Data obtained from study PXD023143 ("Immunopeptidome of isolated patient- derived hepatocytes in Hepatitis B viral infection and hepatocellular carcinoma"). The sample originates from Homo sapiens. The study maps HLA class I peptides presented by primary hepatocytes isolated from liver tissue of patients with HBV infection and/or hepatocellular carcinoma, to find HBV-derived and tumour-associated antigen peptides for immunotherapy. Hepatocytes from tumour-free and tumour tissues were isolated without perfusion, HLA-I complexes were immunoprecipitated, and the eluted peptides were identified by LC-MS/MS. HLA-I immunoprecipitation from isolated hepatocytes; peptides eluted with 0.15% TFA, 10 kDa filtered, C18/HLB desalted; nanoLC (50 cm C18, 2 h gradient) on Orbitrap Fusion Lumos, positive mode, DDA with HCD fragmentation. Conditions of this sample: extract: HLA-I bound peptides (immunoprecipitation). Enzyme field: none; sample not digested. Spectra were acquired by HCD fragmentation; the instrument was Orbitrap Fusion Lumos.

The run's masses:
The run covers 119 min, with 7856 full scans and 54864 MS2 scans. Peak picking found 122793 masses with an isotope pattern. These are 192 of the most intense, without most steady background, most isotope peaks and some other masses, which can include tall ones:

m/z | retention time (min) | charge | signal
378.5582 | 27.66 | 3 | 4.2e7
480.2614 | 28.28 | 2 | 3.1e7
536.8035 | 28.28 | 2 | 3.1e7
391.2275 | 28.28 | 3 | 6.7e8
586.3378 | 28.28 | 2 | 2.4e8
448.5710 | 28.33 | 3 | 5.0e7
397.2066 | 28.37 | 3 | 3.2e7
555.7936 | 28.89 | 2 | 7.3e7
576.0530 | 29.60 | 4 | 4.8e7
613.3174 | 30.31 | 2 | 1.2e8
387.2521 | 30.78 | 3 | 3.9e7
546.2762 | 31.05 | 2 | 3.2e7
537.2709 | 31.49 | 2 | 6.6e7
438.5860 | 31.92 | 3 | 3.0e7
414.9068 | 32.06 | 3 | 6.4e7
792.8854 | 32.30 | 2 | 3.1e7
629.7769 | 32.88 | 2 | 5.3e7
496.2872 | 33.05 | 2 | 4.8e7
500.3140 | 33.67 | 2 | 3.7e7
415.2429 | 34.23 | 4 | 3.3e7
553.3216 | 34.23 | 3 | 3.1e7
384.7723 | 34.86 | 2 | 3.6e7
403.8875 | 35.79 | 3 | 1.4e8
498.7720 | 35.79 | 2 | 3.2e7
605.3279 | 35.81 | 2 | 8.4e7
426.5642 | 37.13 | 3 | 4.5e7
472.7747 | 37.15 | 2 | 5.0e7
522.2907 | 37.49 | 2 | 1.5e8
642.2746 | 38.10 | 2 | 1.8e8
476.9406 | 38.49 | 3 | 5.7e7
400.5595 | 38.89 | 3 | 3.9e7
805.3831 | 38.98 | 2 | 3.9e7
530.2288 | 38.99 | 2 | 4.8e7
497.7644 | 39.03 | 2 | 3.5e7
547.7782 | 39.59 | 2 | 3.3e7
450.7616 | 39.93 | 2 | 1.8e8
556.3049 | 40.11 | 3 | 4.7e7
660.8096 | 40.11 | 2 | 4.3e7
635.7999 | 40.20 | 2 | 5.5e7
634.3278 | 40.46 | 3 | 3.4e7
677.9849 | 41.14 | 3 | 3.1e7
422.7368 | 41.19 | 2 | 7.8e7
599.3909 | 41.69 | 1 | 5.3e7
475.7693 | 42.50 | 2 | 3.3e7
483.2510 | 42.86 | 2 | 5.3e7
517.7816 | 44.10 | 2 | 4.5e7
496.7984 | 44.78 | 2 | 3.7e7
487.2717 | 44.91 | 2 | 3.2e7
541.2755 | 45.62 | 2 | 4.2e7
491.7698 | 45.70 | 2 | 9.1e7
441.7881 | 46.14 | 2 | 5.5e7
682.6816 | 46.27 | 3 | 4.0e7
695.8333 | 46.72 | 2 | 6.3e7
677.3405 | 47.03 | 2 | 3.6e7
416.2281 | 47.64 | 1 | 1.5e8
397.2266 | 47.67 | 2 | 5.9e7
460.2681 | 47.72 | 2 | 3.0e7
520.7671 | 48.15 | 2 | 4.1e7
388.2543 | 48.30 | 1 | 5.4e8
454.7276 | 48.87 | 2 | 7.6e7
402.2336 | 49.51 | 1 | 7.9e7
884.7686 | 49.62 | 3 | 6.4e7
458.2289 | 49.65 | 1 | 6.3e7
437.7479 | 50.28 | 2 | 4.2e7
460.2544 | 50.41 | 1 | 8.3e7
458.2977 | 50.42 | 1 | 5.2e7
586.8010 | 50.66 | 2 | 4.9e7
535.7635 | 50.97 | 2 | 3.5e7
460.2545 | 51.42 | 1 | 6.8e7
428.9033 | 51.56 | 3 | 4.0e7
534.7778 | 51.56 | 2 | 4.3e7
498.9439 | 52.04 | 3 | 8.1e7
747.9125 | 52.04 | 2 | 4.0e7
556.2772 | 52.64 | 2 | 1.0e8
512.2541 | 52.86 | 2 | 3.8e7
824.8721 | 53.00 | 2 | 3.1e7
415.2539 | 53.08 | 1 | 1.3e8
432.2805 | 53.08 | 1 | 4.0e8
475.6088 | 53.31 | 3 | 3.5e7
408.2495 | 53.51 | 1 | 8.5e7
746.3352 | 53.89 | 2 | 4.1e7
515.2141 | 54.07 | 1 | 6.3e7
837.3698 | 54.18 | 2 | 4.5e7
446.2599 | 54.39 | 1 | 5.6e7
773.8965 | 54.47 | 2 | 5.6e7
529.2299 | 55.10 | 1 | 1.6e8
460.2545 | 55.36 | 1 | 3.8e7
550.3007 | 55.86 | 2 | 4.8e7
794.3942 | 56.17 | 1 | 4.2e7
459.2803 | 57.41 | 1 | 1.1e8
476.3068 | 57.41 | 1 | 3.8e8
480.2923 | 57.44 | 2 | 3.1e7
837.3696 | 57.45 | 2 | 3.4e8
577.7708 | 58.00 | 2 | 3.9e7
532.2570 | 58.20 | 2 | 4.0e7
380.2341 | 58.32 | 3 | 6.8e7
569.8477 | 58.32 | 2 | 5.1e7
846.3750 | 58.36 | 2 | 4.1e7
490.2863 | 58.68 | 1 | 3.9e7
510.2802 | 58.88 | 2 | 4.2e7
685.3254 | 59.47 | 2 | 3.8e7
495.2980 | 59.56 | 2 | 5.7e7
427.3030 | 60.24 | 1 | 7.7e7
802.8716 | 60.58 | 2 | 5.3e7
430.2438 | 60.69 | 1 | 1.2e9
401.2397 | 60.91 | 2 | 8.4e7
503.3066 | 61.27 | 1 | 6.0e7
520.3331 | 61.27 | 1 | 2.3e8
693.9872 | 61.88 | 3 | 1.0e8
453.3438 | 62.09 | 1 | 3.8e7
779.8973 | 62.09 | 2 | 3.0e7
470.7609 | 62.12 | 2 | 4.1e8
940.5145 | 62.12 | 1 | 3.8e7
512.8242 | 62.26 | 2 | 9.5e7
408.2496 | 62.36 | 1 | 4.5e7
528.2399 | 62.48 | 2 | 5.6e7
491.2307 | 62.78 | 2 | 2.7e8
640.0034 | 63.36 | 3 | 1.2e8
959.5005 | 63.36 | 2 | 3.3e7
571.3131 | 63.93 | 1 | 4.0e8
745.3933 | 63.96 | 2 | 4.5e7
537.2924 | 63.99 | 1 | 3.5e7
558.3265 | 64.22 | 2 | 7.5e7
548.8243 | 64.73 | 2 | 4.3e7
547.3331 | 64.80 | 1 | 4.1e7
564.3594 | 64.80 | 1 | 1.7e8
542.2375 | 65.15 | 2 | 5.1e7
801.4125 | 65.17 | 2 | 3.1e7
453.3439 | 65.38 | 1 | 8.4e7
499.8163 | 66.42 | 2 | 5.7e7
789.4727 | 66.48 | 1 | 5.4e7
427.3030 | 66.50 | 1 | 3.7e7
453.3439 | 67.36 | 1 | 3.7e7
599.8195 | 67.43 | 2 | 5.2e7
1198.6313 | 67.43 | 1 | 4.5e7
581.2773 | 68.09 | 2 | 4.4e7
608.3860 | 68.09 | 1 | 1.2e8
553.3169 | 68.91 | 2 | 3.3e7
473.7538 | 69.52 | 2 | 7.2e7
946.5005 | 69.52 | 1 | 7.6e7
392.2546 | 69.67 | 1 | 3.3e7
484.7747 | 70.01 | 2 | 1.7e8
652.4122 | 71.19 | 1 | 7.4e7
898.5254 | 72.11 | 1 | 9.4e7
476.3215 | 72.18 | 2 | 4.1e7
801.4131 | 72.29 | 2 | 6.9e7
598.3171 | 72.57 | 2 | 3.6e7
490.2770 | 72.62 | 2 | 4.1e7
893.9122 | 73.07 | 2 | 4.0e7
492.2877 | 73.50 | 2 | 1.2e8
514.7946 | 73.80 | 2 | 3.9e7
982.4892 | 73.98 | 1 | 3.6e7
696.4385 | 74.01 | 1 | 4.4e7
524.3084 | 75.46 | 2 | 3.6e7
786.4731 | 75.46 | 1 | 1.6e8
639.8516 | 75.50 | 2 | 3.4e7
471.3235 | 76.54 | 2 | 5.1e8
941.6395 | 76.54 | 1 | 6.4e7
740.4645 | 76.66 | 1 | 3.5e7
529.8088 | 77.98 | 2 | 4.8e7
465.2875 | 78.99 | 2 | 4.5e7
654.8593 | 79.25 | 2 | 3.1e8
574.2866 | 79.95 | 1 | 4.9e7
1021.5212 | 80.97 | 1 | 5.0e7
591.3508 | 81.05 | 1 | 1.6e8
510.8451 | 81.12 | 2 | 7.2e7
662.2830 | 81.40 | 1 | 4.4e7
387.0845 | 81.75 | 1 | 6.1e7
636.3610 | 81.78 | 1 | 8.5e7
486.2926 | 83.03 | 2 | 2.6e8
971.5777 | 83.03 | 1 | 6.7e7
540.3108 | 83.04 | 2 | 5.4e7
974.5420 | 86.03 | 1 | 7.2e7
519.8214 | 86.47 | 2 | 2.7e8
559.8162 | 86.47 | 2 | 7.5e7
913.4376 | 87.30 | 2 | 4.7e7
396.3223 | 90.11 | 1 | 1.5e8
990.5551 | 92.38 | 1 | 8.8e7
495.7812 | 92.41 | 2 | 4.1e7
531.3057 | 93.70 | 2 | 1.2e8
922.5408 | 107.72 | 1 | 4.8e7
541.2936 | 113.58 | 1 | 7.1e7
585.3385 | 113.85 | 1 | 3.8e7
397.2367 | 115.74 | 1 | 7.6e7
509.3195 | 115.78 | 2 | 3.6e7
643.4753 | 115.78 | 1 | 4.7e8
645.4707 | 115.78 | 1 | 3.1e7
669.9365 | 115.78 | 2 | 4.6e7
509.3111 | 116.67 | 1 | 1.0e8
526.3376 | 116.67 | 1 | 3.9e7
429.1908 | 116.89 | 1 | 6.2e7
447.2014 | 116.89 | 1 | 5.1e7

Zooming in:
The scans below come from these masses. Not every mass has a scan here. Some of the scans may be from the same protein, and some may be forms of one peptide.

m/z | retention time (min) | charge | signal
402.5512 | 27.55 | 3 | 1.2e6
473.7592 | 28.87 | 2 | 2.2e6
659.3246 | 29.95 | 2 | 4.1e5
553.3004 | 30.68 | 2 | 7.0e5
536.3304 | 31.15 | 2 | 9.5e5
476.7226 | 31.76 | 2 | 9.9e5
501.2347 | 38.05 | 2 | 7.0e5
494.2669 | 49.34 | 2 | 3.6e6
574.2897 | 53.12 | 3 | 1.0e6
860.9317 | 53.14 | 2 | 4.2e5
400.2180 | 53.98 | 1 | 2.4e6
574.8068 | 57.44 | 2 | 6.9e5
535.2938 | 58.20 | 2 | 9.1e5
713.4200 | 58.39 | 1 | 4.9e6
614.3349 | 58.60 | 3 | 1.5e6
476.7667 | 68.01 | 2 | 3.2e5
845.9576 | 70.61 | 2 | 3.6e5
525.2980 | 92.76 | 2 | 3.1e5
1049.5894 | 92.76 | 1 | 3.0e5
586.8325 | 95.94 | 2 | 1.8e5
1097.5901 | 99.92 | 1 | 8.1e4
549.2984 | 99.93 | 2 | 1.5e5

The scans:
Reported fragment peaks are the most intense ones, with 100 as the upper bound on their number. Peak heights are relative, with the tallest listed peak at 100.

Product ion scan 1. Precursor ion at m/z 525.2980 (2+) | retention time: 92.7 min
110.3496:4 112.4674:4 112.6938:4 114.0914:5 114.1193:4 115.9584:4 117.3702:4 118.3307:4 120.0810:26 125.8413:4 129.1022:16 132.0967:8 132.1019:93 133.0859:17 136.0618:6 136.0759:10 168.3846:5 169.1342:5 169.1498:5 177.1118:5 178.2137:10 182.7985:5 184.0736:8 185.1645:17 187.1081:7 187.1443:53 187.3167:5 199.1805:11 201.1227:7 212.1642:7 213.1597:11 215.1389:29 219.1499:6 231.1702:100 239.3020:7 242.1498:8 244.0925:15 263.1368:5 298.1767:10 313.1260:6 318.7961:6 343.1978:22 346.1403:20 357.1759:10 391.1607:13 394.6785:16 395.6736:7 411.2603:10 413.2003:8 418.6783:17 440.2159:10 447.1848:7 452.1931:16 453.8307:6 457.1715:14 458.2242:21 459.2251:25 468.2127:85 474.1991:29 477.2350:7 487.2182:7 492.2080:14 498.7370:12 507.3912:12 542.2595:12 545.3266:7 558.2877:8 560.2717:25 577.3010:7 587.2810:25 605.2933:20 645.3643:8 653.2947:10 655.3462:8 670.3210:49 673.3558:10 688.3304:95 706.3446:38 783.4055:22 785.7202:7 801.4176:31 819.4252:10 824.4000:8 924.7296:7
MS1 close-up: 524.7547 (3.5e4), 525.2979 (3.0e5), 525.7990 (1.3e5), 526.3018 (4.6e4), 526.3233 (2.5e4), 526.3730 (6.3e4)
Best candidate: TIQDFTIVL [secure, 99%]
Source protein: DENN domain-containing protein 5B (DENND5B, Q6ZUT9)
Assignments: 114.0914: y1-18; 120.0810: immonium F; 132.1019: y1; 187.1443: a2; 213.1597: y2-18; 215.1389: b2; 231.1702: y2; 242.1498: internal-IQ; 244.0925: internal-QD; 343.1978: b3; 357.1759: internal-IQD; 391.1607: internal-QDF; 440.2159: b4-18; 458.2242: b4; 477.2350: internal-DFTI; 492.2080: internal-QDFT; 577.3010: a5; 587.2810: b5-18; 605.2933: b5; 688.3304: b6-18; 706.3446: b6; 801.4176: b7-18; 819.4252: b7

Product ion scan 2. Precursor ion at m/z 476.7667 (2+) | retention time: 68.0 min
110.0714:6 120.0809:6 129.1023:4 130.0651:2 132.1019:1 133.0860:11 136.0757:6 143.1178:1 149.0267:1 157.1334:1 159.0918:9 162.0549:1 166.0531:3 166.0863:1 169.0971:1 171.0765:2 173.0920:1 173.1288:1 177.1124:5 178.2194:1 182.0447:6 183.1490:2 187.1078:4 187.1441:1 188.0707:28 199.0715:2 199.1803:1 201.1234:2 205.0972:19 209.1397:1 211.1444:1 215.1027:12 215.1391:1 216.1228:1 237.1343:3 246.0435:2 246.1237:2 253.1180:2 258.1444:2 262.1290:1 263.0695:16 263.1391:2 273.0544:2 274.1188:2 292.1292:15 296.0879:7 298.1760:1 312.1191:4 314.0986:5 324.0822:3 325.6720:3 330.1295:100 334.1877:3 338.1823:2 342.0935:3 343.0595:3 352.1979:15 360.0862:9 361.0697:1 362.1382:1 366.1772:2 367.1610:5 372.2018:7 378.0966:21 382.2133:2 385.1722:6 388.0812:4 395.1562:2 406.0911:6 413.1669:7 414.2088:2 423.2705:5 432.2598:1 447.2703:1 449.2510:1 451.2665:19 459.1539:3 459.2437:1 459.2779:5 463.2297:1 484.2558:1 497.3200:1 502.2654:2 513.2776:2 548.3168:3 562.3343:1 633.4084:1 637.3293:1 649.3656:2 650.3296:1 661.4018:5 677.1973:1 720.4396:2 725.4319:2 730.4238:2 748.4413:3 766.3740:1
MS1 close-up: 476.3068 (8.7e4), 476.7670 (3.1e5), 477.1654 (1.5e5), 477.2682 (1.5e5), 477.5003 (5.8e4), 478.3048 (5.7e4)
Best candidate: LTHVPLSW [secure, 99%]
Source protein: Potassium channel subfamily K member 6 (KCNK6, Q9Y257)
Assignments: 110.0714: immonium H; 159.0918: immonium W; 187.1441: a2; 205.0972: y1; 215.1391: b2; 274.1188: y2-18; 292.1292: y2; 298.1760: internal-PLS; 334.1877: b3-18; 338.1823: internal-THV; 352.1979: b3; 423.2705: a4; 447.2703: internal-HVPL; 451.2665: b4; 484.2558: y4-18; 502.2654: y4; 548.3168: b5; 633.4084: a6; 661.4018: b6; 720.4396: a7; 730.4238: b7-18; 748.4413: b7

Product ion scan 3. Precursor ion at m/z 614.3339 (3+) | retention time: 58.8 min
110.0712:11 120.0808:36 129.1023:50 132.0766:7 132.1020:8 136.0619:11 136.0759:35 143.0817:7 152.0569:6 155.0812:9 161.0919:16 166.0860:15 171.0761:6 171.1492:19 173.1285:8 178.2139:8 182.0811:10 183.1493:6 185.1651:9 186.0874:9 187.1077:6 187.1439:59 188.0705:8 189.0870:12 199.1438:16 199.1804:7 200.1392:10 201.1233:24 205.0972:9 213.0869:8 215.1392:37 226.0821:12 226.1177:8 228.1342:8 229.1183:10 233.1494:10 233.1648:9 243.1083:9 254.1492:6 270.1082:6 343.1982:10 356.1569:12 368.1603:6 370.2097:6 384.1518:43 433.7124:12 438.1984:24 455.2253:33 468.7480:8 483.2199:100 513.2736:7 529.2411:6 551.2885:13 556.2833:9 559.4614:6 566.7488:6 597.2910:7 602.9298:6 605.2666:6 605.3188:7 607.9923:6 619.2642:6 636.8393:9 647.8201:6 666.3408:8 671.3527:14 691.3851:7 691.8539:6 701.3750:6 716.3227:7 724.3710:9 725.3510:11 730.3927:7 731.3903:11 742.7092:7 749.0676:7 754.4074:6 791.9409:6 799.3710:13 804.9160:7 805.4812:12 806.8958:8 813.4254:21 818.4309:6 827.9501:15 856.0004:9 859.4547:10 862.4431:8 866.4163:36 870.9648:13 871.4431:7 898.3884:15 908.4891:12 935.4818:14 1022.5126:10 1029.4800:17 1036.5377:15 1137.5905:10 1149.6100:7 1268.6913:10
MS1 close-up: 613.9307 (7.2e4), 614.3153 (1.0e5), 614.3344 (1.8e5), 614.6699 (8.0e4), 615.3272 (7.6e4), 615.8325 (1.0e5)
Best candidate: VSFRSPALVDGRWHTL [uncertain, 40%]
Source protein: Thrombospondin-type laminin G domain and EAR repeat-containing protein (TSPEAR, Q8WU66), if the peptide is right
Assignments: 110.0712: immonium H; 120.0808: immonium F; 132.1020: y1; 187.1077: b2; 215.1392: y2-18; 233.1494: y2; 370.2097: y3; 433.7124: y7-18^2+; 556.2833: y4; 754.4074: y13^2+; 804.9160: b14^2+; 827.9501: y14^2+; 862.4431: y15-18^2+; 866.4163: y7-18; 871.4431: y15^2+; 1149.6100: y10-18; 1268.6913: b12-17

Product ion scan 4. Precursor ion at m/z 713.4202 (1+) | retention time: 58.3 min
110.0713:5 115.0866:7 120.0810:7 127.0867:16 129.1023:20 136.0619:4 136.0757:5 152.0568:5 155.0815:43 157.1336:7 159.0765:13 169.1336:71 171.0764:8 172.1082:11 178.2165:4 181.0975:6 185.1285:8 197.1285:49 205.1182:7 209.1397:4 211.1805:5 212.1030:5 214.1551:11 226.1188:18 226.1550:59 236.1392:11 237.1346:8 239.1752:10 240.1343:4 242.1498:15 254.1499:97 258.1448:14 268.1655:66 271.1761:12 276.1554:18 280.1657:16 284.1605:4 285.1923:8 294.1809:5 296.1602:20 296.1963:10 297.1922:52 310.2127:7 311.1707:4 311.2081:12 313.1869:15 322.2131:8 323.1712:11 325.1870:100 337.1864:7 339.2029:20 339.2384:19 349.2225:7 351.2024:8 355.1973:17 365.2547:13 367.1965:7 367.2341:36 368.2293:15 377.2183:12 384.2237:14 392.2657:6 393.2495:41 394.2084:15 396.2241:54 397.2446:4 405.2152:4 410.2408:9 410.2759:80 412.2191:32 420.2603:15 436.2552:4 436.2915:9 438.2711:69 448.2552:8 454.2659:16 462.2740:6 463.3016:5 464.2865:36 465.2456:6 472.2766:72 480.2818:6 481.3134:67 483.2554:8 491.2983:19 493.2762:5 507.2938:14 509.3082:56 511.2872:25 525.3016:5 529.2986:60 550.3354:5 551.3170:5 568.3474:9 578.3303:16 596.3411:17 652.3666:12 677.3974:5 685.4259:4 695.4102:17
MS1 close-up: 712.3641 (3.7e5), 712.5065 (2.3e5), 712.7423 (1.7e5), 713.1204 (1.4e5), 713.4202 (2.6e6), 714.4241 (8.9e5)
Best candidate: ALGPVASV [probable, 90%]
Source protein: Lysosomal acid lipase/cholesteryl ester hydrolase (LIPA, P38571)
Assignments: 157.1336: a2; 185.1285: b2; 205.1182: y2; 214.1551: a3; 242.1498: b3; 254.1499: internal-GPV; 258.1448: y3-18; 268.1655: internal-LGP; 276.1554: y3; 311.2081: a4; 325.1870: internal-GPVA; 339.2029: b4; 355.1973: internal-PVAS; 367.2341: internal-LGPV; 410.2759: a5; 420.2603: b5-18; 438.2711: b5; 454.2659: y5-18; 472.2766: y5; 481.3134: a6; 491.2983: b6-18; 509.3082: b6; 511.2872: y6-18; 529.2986: y6; 568.3474: a7; 578.3303: b7-18; 596.3411: b7; 695.4102: precursor-18

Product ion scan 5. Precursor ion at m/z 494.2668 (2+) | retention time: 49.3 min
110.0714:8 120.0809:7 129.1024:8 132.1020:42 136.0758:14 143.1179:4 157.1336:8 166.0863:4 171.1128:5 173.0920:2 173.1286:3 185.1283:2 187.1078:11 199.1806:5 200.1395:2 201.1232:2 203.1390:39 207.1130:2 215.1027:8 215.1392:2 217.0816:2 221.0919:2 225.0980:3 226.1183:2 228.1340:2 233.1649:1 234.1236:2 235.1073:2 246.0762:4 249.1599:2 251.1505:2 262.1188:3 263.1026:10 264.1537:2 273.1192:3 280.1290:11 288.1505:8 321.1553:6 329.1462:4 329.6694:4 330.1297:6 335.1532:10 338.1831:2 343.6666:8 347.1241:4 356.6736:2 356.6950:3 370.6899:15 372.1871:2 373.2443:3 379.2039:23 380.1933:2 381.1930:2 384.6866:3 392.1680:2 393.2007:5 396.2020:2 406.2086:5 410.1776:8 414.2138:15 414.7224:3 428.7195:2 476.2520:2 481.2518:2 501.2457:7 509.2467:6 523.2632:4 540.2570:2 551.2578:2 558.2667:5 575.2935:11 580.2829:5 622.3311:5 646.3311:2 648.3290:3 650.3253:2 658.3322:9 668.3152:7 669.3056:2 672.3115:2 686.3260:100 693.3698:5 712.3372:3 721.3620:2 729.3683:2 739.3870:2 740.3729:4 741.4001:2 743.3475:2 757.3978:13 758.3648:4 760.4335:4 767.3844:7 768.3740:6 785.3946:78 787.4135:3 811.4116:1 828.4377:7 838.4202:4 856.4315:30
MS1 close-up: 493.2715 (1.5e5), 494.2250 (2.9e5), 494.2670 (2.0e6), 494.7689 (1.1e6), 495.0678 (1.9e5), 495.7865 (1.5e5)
Best candidate: YLHSGQVAL [secure, 99%]
Source protein: VPS35 endosomal protein-sorting factor-like (VPS35L, Q7Z3J2)
Assignments: 110.0714: immonium H; 132.1020: y1; 136.0758: immonium Y; 143.1179: internal-VA-28; 171.1128: internal-VA; 185.1283: y2-18; 200.1395: internal-QV-28; 203.1390: y2; 225.0980: internal-HS; 228.1340: internal-QV; 249.1599: a2; 251.1505: internal-LH; 273.1192: internal-SGQ; 335.1532: b6-17^2+; 338.1831: internal-LHS; 343.6666: b6^2+; 372.1871: internal-SGQV; 384.6866: b7-17^2+; 393.2007: b7^2+; 396.2020: b3-18; 410.1776: internal-HSGQ; 414.2138: b3; 428.7195: b8^2+; 501.2457: b4; 540.2570: b5-18; 558.2667: b5; 658.3322: a6; 668.3152: b6-18; 669.3056: b6-17; 686.3260: b6; 693.3698: y7-18; 757.3978: a7; 767.3844: b7-18; 768.3740: b7-17; 785.3946: b7; 828.4377: a8; 838.4202: b8-18; 856.4315: b8

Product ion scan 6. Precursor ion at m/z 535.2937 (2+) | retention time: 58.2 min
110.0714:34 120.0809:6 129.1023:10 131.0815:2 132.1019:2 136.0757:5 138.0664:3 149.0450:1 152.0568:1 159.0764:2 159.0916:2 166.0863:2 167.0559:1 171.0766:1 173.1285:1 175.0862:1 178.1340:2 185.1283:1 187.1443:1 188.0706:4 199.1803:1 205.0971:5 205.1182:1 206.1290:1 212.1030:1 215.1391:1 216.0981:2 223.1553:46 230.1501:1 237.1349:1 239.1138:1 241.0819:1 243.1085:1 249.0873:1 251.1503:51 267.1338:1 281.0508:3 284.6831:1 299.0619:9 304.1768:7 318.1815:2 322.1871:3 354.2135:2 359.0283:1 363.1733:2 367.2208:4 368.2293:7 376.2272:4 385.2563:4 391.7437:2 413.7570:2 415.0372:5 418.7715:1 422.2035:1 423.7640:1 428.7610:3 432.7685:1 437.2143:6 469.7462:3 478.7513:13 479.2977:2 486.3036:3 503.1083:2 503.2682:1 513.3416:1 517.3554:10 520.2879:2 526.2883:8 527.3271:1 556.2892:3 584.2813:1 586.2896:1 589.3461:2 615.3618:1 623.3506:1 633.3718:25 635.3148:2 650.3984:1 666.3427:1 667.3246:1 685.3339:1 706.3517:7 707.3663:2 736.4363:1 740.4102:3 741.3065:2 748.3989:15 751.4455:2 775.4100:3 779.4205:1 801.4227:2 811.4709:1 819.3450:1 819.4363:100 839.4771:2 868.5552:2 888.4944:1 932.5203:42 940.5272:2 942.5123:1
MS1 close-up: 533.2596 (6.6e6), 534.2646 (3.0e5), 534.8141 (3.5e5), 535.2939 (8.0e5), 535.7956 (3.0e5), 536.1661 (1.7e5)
Best candidate: HLADFTPRL [secure, 99%]
Source protein: DnaJ homolog subfamily C member 13 (DNAJC13, O75165)
Assignments: 110.0714: immonium H; 120.0809: immonium F; 132.1019: y1; 185.1283: internal-LA; 223.1553: a2; 251.1503: b2; 304.1768: b3-18; 322.1871: b3; 368.2293: y3-17; 385.2563: y3; 437.2143: b4; 469.7462: b8^2+; 486.3036: y4; 526.2883: precursor-18^2+; 584.2813: b5; 615.3618: y5-18; 633.3718: y5; 667.3246: b6-18; 685.3339: b6; 748.3989: y6; 801.4227: y7-18; 819.4363: y7; 932.5203: y8
Another precursor seems to contribute: KTVAIHTLW, 2+, precursor 534.81. Ions: 205.0971: y1; 230.1501: b2; 318.1815: y2; 513.3416: b5; 556.2892: y4; 650.3984: b6; 740.4102: y6; 751.4455: b7; 839.4771: y7; 940.5272: y8

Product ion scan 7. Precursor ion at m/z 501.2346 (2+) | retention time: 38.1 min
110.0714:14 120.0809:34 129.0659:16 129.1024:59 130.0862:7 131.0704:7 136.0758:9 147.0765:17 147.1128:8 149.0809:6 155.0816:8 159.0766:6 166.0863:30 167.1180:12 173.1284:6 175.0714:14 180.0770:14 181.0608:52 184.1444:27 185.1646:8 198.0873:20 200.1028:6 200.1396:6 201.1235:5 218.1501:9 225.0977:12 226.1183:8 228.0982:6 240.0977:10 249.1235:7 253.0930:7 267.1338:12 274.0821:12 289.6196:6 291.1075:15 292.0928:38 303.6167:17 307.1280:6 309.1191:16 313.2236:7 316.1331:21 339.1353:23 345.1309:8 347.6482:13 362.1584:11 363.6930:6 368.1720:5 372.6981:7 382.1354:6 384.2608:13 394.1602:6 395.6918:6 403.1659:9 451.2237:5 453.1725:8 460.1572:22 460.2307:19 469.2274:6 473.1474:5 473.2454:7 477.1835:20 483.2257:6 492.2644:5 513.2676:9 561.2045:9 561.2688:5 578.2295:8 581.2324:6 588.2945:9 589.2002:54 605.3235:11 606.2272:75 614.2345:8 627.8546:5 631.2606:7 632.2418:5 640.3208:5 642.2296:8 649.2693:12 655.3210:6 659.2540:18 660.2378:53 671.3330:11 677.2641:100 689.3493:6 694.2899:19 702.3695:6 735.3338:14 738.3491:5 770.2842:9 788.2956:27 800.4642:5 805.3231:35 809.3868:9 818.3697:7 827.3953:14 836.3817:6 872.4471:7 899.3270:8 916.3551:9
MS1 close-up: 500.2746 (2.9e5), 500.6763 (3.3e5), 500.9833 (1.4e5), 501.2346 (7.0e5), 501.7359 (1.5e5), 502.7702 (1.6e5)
Best candidate: QSMTLSSTF [uncertain, 60%] or SSAKVDM[+15.9949]TF [outside chance, 15%]
Source protein: High affinity choline transporter 1 (SLC5A7, Q9GZV3), if the peptide is right
Assignments, taking the likeliest candidate: 120.0809: immonium F; 166.0863: y1; 198.0873: b2-18; 249.1235: y2-18; 267.1338: y2; 561.2688: b5; 735.3338: b7; 818.3697: b8-18; 836.3817: b8

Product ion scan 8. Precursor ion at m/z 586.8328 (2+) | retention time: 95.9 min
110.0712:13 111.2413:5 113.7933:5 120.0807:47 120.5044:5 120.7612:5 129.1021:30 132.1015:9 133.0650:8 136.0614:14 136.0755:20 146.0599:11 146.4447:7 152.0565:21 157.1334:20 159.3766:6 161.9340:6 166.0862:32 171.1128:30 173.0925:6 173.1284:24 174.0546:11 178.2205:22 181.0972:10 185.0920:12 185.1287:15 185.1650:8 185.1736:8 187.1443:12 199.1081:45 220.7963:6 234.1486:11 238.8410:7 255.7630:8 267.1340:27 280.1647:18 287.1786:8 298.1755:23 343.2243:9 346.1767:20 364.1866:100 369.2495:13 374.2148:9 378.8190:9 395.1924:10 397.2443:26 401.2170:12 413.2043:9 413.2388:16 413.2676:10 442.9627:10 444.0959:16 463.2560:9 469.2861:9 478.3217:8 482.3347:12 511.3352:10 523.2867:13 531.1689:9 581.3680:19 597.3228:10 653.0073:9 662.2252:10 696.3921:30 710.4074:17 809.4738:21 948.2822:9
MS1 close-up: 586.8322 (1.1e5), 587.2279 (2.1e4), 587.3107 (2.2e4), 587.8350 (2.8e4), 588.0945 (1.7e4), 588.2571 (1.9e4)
Best candidate: LALDPSLVPTF [secure, 98%]
Source protein: DNA damage-inducible transcript 4 protein (DDIT4, Q9NX09)
Assignments: 120.0807: immonium F; 157.1334: a2; 166.0862: y1; 185.1287: b2; 267.1340: y2; 280.1647: internal-PSL-18; 298.1755: internal-PSL; 346.1767: y3-18; 364.1866: y3; 397.2443: internal-PSLV; 413.2043: internal-LDPS; 413.2388: b4; 463.2560: y4; 597.3228: b6; 710.4074: b7; 809.4738: b8

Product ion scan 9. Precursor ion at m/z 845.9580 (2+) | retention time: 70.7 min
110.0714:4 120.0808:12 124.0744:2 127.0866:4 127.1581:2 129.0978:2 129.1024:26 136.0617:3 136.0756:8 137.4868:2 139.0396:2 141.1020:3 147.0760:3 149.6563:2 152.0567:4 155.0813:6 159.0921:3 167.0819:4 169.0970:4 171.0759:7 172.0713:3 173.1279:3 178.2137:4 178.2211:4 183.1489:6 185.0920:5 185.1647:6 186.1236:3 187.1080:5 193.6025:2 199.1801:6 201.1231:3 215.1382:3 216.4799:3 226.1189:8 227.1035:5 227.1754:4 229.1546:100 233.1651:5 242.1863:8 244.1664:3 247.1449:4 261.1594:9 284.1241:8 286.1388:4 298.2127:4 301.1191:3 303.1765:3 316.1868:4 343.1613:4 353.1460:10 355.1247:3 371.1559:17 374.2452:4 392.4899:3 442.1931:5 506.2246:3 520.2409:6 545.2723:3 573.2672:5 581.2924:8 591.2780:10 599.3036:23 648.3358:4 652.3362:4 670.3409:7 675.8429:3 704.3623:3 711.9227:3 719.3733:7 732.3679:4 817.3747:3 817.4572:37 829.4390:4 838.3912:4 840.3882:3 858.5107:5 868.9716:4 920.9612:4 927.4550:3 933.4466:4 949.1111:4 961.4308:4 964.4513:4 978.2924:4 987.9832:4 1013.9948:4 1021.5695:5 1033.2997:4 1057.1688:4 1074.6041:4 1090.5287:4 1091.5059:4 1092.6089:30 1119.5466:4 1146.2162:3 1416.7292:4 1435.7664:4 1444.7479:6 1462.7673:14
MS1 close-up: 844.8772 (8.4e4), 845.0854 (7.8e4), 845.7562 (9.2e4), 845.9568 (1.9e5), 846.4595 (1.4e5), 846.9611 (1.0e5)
Best candidate: LFLKPSTAYAPEGSPI [probable, 90%]
Source protein: Oxaloacetate tautomerase FAHD1, mitochondrial (FAHD1, Q6P587)
Assignments: 120.0808: immonium F; 136.0756: immonium Y; 229.1546: y2; 233.1651: a2; 261.1594: b2; 284.1241: internal-PEG; 286.1388: internal-PST; 316.1868: y3; 371.1559: internal-PEGS; 374.2452: b3; 520.2409: internal-PSTAY; 581.2924: y6-18; 591.2780: internal-PSTAYA; 599.3036: y6; 652.3362: y7-18; 670.3409: y7; 858.5107: b8; 1021.5695: b9; 1074.6041: b10-18; 1092.6089: b10; 1444.7479: b14-18; 1462.7673: b14

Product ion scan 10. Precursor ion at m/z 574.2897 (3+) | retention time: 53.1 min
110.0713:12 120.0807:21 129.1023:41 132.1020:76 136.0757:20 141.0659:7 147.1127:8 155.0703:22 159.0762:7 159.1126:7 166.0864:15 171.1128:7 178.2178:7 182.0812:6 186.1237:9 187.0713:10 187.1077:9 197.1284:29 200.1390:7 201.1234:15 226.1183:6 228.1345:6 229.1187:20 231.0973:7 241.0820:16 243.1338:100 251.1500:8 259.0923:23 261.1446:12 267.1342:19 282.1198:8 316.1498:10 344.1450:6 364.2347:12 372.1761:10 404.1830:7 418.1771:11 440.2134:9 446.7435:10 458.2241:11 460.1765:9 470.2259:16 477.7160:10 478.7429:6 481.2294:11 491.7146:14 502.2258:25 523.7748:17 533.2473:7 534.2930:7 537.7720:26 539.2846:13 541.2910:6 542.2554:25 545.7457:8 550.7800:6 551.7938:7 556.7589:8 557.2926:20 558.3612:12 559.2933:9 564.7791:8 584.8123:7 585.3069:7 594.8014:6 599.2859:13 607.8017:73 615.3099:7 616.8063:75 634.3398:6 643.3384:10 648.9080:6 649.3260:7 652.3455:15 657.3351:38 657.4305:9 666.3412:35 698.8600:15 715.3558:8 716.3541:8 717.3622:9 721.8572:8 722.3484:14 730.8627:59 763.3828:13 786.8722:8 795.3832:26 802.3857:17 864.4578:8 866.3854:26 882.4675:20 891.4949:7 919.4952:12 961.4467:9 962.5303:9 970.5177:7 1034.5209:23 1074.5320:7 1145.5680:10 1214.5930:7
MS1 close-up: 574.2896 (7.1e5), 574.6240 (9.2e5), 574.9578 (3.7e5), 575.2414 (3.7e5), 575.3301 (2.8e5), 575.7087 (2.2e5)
Best candidate: KDRM[+15.9949]VNSNLASVEEL [secure, 99%]
Source protein: Pyruvate dehydrogenase E1 component subunit alpha, somatic form, mitochondrial (PDHA1, P08559)
Assignments: 132.1020: y1; 226.1183: b2-18; 243.1338: y2-18; 261.1446: y2; 316.1498: internal-SVE; 372.1761: y3-18; 481.2294: b8^2+; 537.7720: b9^2+; 564.7791: b10-17^2+; 607.8017: b11-18^2+; 616.8063: b11^2+; 657.3351: b12-18^2+; 666.3412: b12^2+; 721.8572: b13-18^2+; 722.3484: b13-17^2+; 730.8627: b13^2+; 786.8722: b14-17^2+; 795.3832: b14^2+; 961.4467: b8; 1074.5320: b9; 1145.5680: b10; 1214.5930: b11-18

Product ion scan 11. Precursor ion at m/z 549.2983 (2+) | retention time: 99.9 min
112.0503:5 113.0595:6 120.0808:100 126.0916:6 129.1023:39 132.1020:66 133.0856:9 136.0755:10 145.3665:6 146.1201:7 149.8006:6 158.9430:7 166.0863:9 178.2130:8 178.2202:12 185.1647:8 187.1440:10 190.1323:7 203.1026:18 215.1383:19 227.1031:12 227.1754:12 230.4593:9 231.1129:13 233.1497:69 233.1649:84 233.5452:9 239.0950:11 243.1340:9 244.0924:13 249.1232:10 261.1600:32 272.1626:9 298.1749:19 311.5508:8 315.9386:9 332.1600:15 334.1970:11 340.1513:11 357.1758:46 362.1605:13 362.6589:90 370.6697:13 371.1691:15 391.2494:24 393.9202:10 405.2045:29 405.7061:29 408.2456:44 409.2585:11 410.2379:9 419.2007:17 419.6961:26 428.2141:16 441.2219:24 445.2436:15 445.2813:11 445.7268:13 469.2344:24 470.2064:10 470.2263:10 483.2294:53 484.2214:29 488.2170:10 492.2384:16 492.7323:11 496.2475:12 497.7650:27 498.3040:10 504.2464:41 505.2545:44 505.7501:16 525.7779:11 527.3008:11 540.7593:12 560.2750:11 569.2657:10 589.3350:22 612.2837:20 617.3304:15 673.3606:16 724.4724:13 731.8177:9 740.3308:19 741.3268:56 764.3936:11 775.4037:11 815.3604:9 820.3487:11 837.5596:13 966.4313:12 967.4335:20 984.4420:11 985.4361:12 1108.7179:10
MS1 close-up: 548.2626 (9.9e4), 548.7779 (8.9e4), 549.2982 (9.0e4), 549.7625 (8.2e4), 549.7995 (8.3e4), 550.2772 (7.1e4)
Best candidate: FLQDIFTTL [secure, 99%]
Source protein: ATP-sensitive inward rectifier potassium channel 8 (KCNJ8, Q15842)
Assignments: 120.0808: immonium F; 132.1020: y1; 215.1383: y2-18; 233.1497: y2; 233.1649: a2; 261.1600: b2; 334.1970: y3; 357.1758: internal-LQD; 504.2464: b4; 589.3350: a5; 617.3304: b5; 764.3936: b6

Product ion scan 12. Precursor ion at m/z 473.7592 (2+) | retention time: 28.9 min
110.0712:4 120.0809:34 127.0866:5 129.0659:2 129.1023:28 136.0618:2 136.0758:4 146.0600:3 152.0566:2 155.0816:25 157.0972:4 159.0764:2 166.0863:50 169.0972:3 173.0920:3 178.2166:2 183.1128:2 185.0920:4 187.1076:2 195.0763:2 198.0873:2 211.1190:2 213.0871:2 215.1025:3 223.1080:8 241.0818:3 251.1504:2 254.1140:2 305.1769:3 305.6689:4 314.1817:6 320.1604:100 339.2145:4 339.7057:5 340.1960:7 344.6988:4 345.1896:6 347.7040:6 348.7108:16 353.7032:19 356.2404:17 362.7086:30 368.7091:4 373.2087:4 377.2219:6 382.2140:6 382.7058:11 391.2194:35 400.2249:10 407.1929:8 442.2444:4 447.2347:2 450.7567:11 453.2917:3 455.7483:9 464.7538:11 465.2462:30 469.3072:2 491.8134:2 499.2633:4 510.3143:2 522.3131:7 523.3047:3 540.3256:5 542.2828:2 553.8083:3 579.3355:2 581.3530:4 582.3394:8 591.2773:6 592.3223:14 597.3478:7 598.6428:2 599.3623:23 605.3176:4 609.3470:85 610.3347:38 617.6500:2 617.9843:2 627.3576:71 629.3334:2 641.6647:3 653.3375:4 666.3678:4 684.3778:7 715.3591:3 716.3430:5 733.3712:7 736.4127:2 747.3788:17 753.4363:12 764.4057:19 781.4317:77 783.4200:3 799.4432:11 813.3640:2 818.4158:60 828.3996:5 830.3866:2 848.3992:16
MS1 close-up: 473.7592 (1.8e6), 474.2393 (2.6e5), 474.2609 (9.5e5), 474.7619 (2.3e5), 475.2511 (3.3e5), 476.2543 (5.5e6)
Best candidate: KARPSSPGF [secure, 99%]
Source protein: IgG receptor FcRn large subunit p51 (FCGRT, P55899)
Assignments: 120.0809: immonium F; 127.0866: internal-PG-28; 155.0816: internal-PG; 157.0972: internal-PS-28; 166.0863: y1; 183.1128: b2-17; 185.0920: internal-PS; 223.1080: y2; 305.1769: b6-18^2+; 305.6689: b6-17^2+; 314.1817: b6^2+; 320.1604: y3; 339.2145: b3-17; 353.7032: b7-18^2+; 356.2404: b3; 362.7086: b7^2+; 382.2140: b8-18^2+; 382.7058: b8-17^2+; 391.2194: b8^2+; 407.1929: y4; 453.2917: b4; 464.7538: precursor-18^2+; 465.2462: precursor-17^2+; 522.3131: b5-18; 540.3256: b5; 591.2773: y6; 599.3623: a6; 609.3470: b6-18; 610.3347: b6-17; 627.3576: b6; 747.3788: y7; 753.4363: a8; 764.4057: b8-17; 781.4317: b8; 818.4158: y8

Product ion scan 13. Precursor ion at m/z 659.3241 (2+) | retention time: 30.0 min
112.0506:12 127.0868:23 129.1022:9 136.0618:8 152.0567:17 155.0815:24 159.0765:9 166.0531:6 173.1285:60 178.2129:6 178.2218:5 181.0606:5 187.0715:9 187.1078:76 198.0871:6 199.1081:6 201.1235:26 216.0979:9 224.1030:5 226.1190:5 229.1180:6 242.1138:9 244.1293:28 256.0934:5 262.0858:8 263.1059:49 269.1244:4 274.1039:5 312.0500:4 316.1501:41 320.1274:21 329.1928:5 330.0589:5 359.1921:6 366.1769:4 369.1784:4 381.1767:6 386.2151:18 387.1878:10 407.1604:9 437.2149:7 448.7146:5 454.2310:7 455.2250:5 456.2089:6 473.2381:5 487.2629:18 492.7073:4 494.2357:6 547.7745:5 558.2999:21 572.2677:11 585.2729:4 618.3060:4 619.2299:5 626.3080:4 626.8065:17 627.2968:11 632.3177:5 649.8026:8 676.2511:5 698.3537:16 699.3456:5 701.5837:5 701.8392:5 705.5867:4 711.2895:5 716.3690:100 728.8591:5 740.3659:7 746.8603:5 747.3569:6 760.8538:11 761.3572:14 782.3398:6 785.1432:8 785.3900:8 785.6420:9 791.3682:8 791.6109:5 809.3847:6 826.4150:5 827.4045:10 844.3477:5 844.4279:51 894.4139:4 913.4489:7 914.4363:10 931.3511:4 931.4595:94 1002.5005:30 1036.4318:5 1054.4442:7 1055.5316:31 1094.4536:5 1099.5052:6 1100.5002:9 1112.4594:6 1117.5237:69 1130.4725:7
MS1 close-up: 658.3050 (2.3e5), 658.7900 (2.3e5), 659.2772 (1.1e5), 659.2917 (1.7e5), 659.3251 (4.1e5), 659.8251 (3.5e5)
Best candidate: SLDASQGTATGPRG [secure, 99%]
Source protein: Pyruvate dehydrogenase protein X component, mitochondrial (PDHX, O00330)
Assignments: 127.0868: internal-GP-28; 155.0815: internal-GP; 159.0765: internal-AS; 173.1285: a2; 187.0715: internal-DA; 198.0871: internal-SQ-18; 201.1235: b2; 216.0979: internal-SQ; 229.1180: internal-LD; 256.0934: internal-DAS-18; 274.1039: internal-DAS; 316.1501: b3; 329.1928: y3; 359.1921: a4; 369.1784: b4-18; 386.2151: y4; 387.1878: b4; 456.2089: b5-18; 487.2629: y5; 558.2999: y6; 698.3537: y8-18; 699.3456: y8-17; 716.3690: y8; 826.4150: y9-18; 827.4045: y9-17; 844.4279: y9; 913.4489: y10-18; 931.4595: y10; 1002.5005: y11; 1099.5052: y12-18; 1100.5002: y12-17; 1117.5237: y12

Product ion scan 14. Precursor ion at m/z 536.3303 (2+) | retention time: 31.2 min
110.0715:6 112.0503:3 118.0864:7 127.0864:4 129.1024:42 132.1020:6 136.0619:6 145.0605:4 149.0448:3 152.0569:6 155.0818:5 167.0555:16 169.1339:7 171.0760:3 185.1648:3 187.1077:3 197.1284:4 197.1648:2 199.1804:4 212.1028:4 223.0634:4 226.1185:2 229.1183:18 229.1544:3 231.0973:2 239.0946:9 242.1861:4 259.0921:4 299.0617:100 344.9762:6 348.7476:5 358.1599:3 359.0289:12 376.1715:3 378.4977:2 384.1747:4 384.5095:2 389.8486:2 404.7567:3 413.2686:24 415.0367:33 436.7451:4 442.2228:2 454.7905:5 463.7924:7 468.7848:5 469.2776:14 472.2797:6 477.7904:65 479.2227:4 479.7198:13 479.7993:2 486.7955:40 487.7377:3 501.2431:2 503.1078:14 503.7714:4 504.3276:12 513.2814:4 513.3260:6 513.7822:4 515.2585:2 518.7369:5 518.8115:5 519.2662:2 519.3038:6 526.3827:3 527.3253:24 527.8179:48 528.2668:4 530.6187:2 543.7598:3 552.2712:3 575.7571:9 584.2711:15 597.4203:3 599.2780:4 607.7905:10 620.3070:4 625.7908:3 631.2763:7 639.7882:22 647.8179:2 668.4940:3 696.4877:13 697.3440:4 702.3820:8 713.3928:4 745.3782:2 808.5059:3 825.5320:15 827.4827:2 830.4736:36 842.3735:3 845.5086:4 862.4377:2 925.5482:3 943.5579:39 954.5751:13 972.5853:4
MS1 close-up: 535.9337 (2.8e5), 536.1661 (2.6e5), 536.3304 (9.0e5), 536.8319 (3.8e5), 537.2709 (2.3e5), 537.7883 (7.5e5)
Best candidate: KLKRAVEEV [secure, 99%]
Source protein: KH domain-containing RNA-binding protein QKI (QKI, Q96PU8)
Assignments: 118.0864: y1; 229.1183: y2-18; 242.1861: b2; 348.7476: b6^2+; 358.1599: y3-18; 376.1715: y3; 404.7567: b7-17^2+; 413.2686: b7^2+; 468.7848: b8-18^2+; 469.2776: b8-17^2+; 472.2797: y8^2+; 477.7904: b8^2+; 526.3827: b4; 527.3253: precursor-18^2+; 527.8179: precursor-17^2+; 528.2668: y5-18; 597.4203: b5; 668.4940: a6; 696.4877: b6; 702.3820: y6; 808.5059: b7-17; 825.5320: b7; 830.4736: y7; 925.5482: y8-18; 943.5579: y8; 954.5751: b8

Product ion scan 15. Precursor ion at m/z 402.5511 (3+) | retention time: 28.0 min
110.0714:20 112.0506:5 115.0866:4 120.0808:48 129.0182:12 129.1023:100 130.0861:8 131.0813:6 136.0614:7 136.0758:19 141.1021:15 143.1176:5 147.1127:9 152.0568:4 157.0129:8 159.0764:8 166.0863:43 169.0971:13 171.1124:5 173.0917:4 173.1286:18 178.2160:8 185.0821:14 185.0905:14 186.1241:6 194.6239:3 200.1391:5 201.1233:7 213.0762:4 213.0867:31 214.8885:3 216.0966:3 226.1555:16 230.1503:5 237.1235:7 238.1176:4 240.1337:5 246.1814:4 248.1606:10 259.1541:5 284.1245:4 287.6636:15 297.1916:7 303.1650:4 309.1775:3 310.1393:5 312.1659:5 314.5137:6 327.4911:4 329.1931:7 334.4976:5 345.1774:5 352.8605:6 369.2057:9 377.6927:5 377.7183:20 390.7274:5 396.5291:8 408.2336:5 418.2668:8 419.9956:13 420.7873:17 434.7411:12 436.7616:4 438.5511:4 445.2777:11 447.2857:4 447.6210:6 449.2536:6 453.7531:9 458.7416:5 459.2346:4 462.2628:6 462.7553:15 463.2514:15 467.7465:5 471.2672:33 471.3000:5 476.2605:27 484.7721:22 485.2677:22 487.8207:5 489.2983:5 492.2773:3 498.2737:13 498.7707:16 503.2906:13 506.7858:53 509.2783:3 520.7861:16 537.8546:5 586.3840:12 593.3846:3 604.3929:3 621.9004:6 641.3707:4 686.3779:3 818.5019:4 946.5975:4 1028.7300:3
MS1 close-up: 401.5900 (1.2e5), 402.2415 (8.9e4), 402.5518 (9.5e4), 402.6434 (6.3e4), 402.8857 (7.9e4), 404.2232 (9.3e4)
Best candidate: KTRRPDNTAF [secure, 99%]
Source protein: Cell cycle control protein 50A (TMEM30A, Q9NV96)
Assignments: 120.0808: immonium F; 166.0863: y1; 230.1503: b2; 237.1235: y2; 369.2057: b6-17^2+; 377.7183: b6^2+; 434.7411: b7^2+; 476.2605: b8-18^2+; 485.2677: b8^2+; 520.7861: b9^2+

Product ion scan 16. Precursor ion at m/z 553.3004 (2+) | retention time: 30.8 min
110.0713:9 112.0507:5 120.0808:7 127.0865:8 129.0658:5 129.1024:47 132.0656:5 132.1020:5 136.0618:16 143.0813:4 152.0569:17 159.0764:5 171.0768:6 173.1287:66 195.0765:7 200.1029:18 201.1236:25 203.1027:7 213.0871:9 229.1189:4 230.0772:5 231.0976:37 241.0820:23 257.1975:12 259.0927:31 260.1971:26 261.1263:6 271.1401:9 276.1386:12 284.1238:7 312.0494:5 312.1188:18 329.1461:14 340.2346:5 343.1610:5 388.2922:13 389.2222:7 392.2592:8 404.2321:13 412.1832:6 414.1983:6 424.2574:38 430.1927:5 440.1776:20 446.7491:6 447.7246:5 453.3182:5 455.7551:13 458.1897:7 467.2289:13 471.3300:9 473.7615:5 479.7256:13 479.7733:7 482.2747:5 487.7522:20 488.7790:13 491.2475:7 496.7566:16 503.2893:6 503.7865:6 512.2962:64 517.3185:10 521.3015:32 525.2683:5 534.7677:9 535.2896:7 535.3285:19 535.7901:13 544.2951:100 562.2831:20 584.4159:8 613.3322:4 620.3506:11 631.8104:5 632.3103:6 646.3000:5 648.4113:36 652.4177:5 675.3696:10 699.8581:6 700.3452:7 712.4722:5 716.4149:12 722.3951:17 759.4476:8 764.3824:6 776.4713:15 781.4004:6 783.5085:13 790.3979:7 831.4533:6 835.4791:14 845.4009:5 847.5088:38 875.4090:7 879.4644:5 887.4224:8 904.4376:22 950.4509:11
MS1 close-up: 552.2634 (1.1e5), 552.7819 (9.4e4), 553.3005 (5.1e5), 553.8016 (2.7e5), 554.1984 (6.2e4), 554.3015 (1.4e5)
Best candidate: EEAQIM[+15.9949]KKL [secure, 99%]
Source protein: Tyrosine-protein kinase Fyn (FYN, P06241)
Assignments: 132.1020: y1; 231.0976: a2; 241.0820: b2-18; 259.0927: b2; 260.1971: y2; 312.1188: b3-18; 329.1461: internal-EAQ; 388.2922: y3; 389.2222: internal-IM[+15.9949]K; 392.2592: y7-64^2+; 404.2321: internal-M[+15.9949]KK; 424.2574: y7^2+; 430.1927: a4; 440.1776: b4-18; 458.1897: b4; 471.3300: y4-64; 479.7733: y8-18^2+; 487.7522: b8^2+; 488.7790: y8^2+; 517.3185: y4-18; 521.3015: precursor-64^2+; 535.3285: y4; 544.2951: precursor-18^2+; 584.4159: y5-64; 648.4113: y5; 712.4722: y6-64; 759.4476: y6-17; 776.4713: y6; 783.5085: y7-64; 847.5088: y7

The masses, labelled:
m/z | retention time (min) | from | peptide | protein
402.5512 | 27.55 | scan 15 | KTRRPDNTAF | TMEM30A
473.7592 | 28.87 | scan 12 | KARPSSPGF | FCGRT
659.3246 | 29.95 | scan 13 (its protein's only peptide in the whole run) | SLDASQGTATGPRG | PDHX (rests on one peptide)
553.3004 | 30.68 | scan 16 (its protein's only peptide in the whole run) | EEAQIM[+15.9949]KKL | FYN (rests on one peptide)
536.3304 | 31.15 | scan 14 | KLKRAVEEV | QKI
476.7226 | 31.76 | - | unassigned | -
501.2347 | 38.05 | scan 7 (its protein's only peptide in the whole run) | QSMTLSSTF (uncertain) | SLC5A7, if the peptide is right (rests on one peptide)
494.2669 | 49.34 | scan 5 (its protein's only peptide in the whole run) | YLHSGQVAL | VPS35L (rests on one peptide)
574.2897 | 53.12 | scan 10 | KDRM[+15.9949]VNSNLASVEEL | PDHA1
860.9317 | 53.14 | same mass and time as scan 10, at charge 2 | KDRM[+15.9949]VNSNLASVEEL | PDHA1
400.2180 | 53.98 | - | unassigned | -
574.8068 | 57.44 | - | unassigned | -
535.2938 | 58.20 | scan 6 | HLADFTPRL | DNAJC13
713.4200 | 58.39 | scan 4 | ALGPVASV | LIPA
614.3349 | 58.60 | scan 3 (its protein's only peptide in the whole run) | VSFRSPALVDGRWHTL (only a guess) | TSPEAR, if the peptide is right (rests on one peptide)
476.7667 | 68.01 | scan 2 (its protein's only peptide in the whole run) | LTHVPLSW | KCNK6 (rests on one peptide)
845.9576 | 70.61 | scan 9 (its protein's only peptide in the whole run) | LFLKPSTAYAPEGSPI | FAHD1 (rests on one peptide)
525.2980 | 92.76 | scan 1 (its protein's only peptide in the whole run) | TIQDFTIVL | DENND5B (rests on one peptide)
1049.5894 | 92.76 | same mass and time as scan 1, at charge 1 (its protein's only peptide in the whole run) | TIQDFTIVL | DENND5B (rests on one peptide)
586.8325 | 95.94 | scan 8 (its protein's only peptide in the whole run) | LALDPSLVPTF | DDIT4 (rests on one peptide)
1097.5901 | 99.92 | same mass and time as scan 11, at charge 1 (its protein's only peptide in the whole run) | FLQDIFTTL | KCNJ8 (rests on one peptide)
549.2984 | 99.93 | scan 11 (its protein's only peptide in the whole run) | FLQDIFTTL | KCNJ8 (rests on one peptide)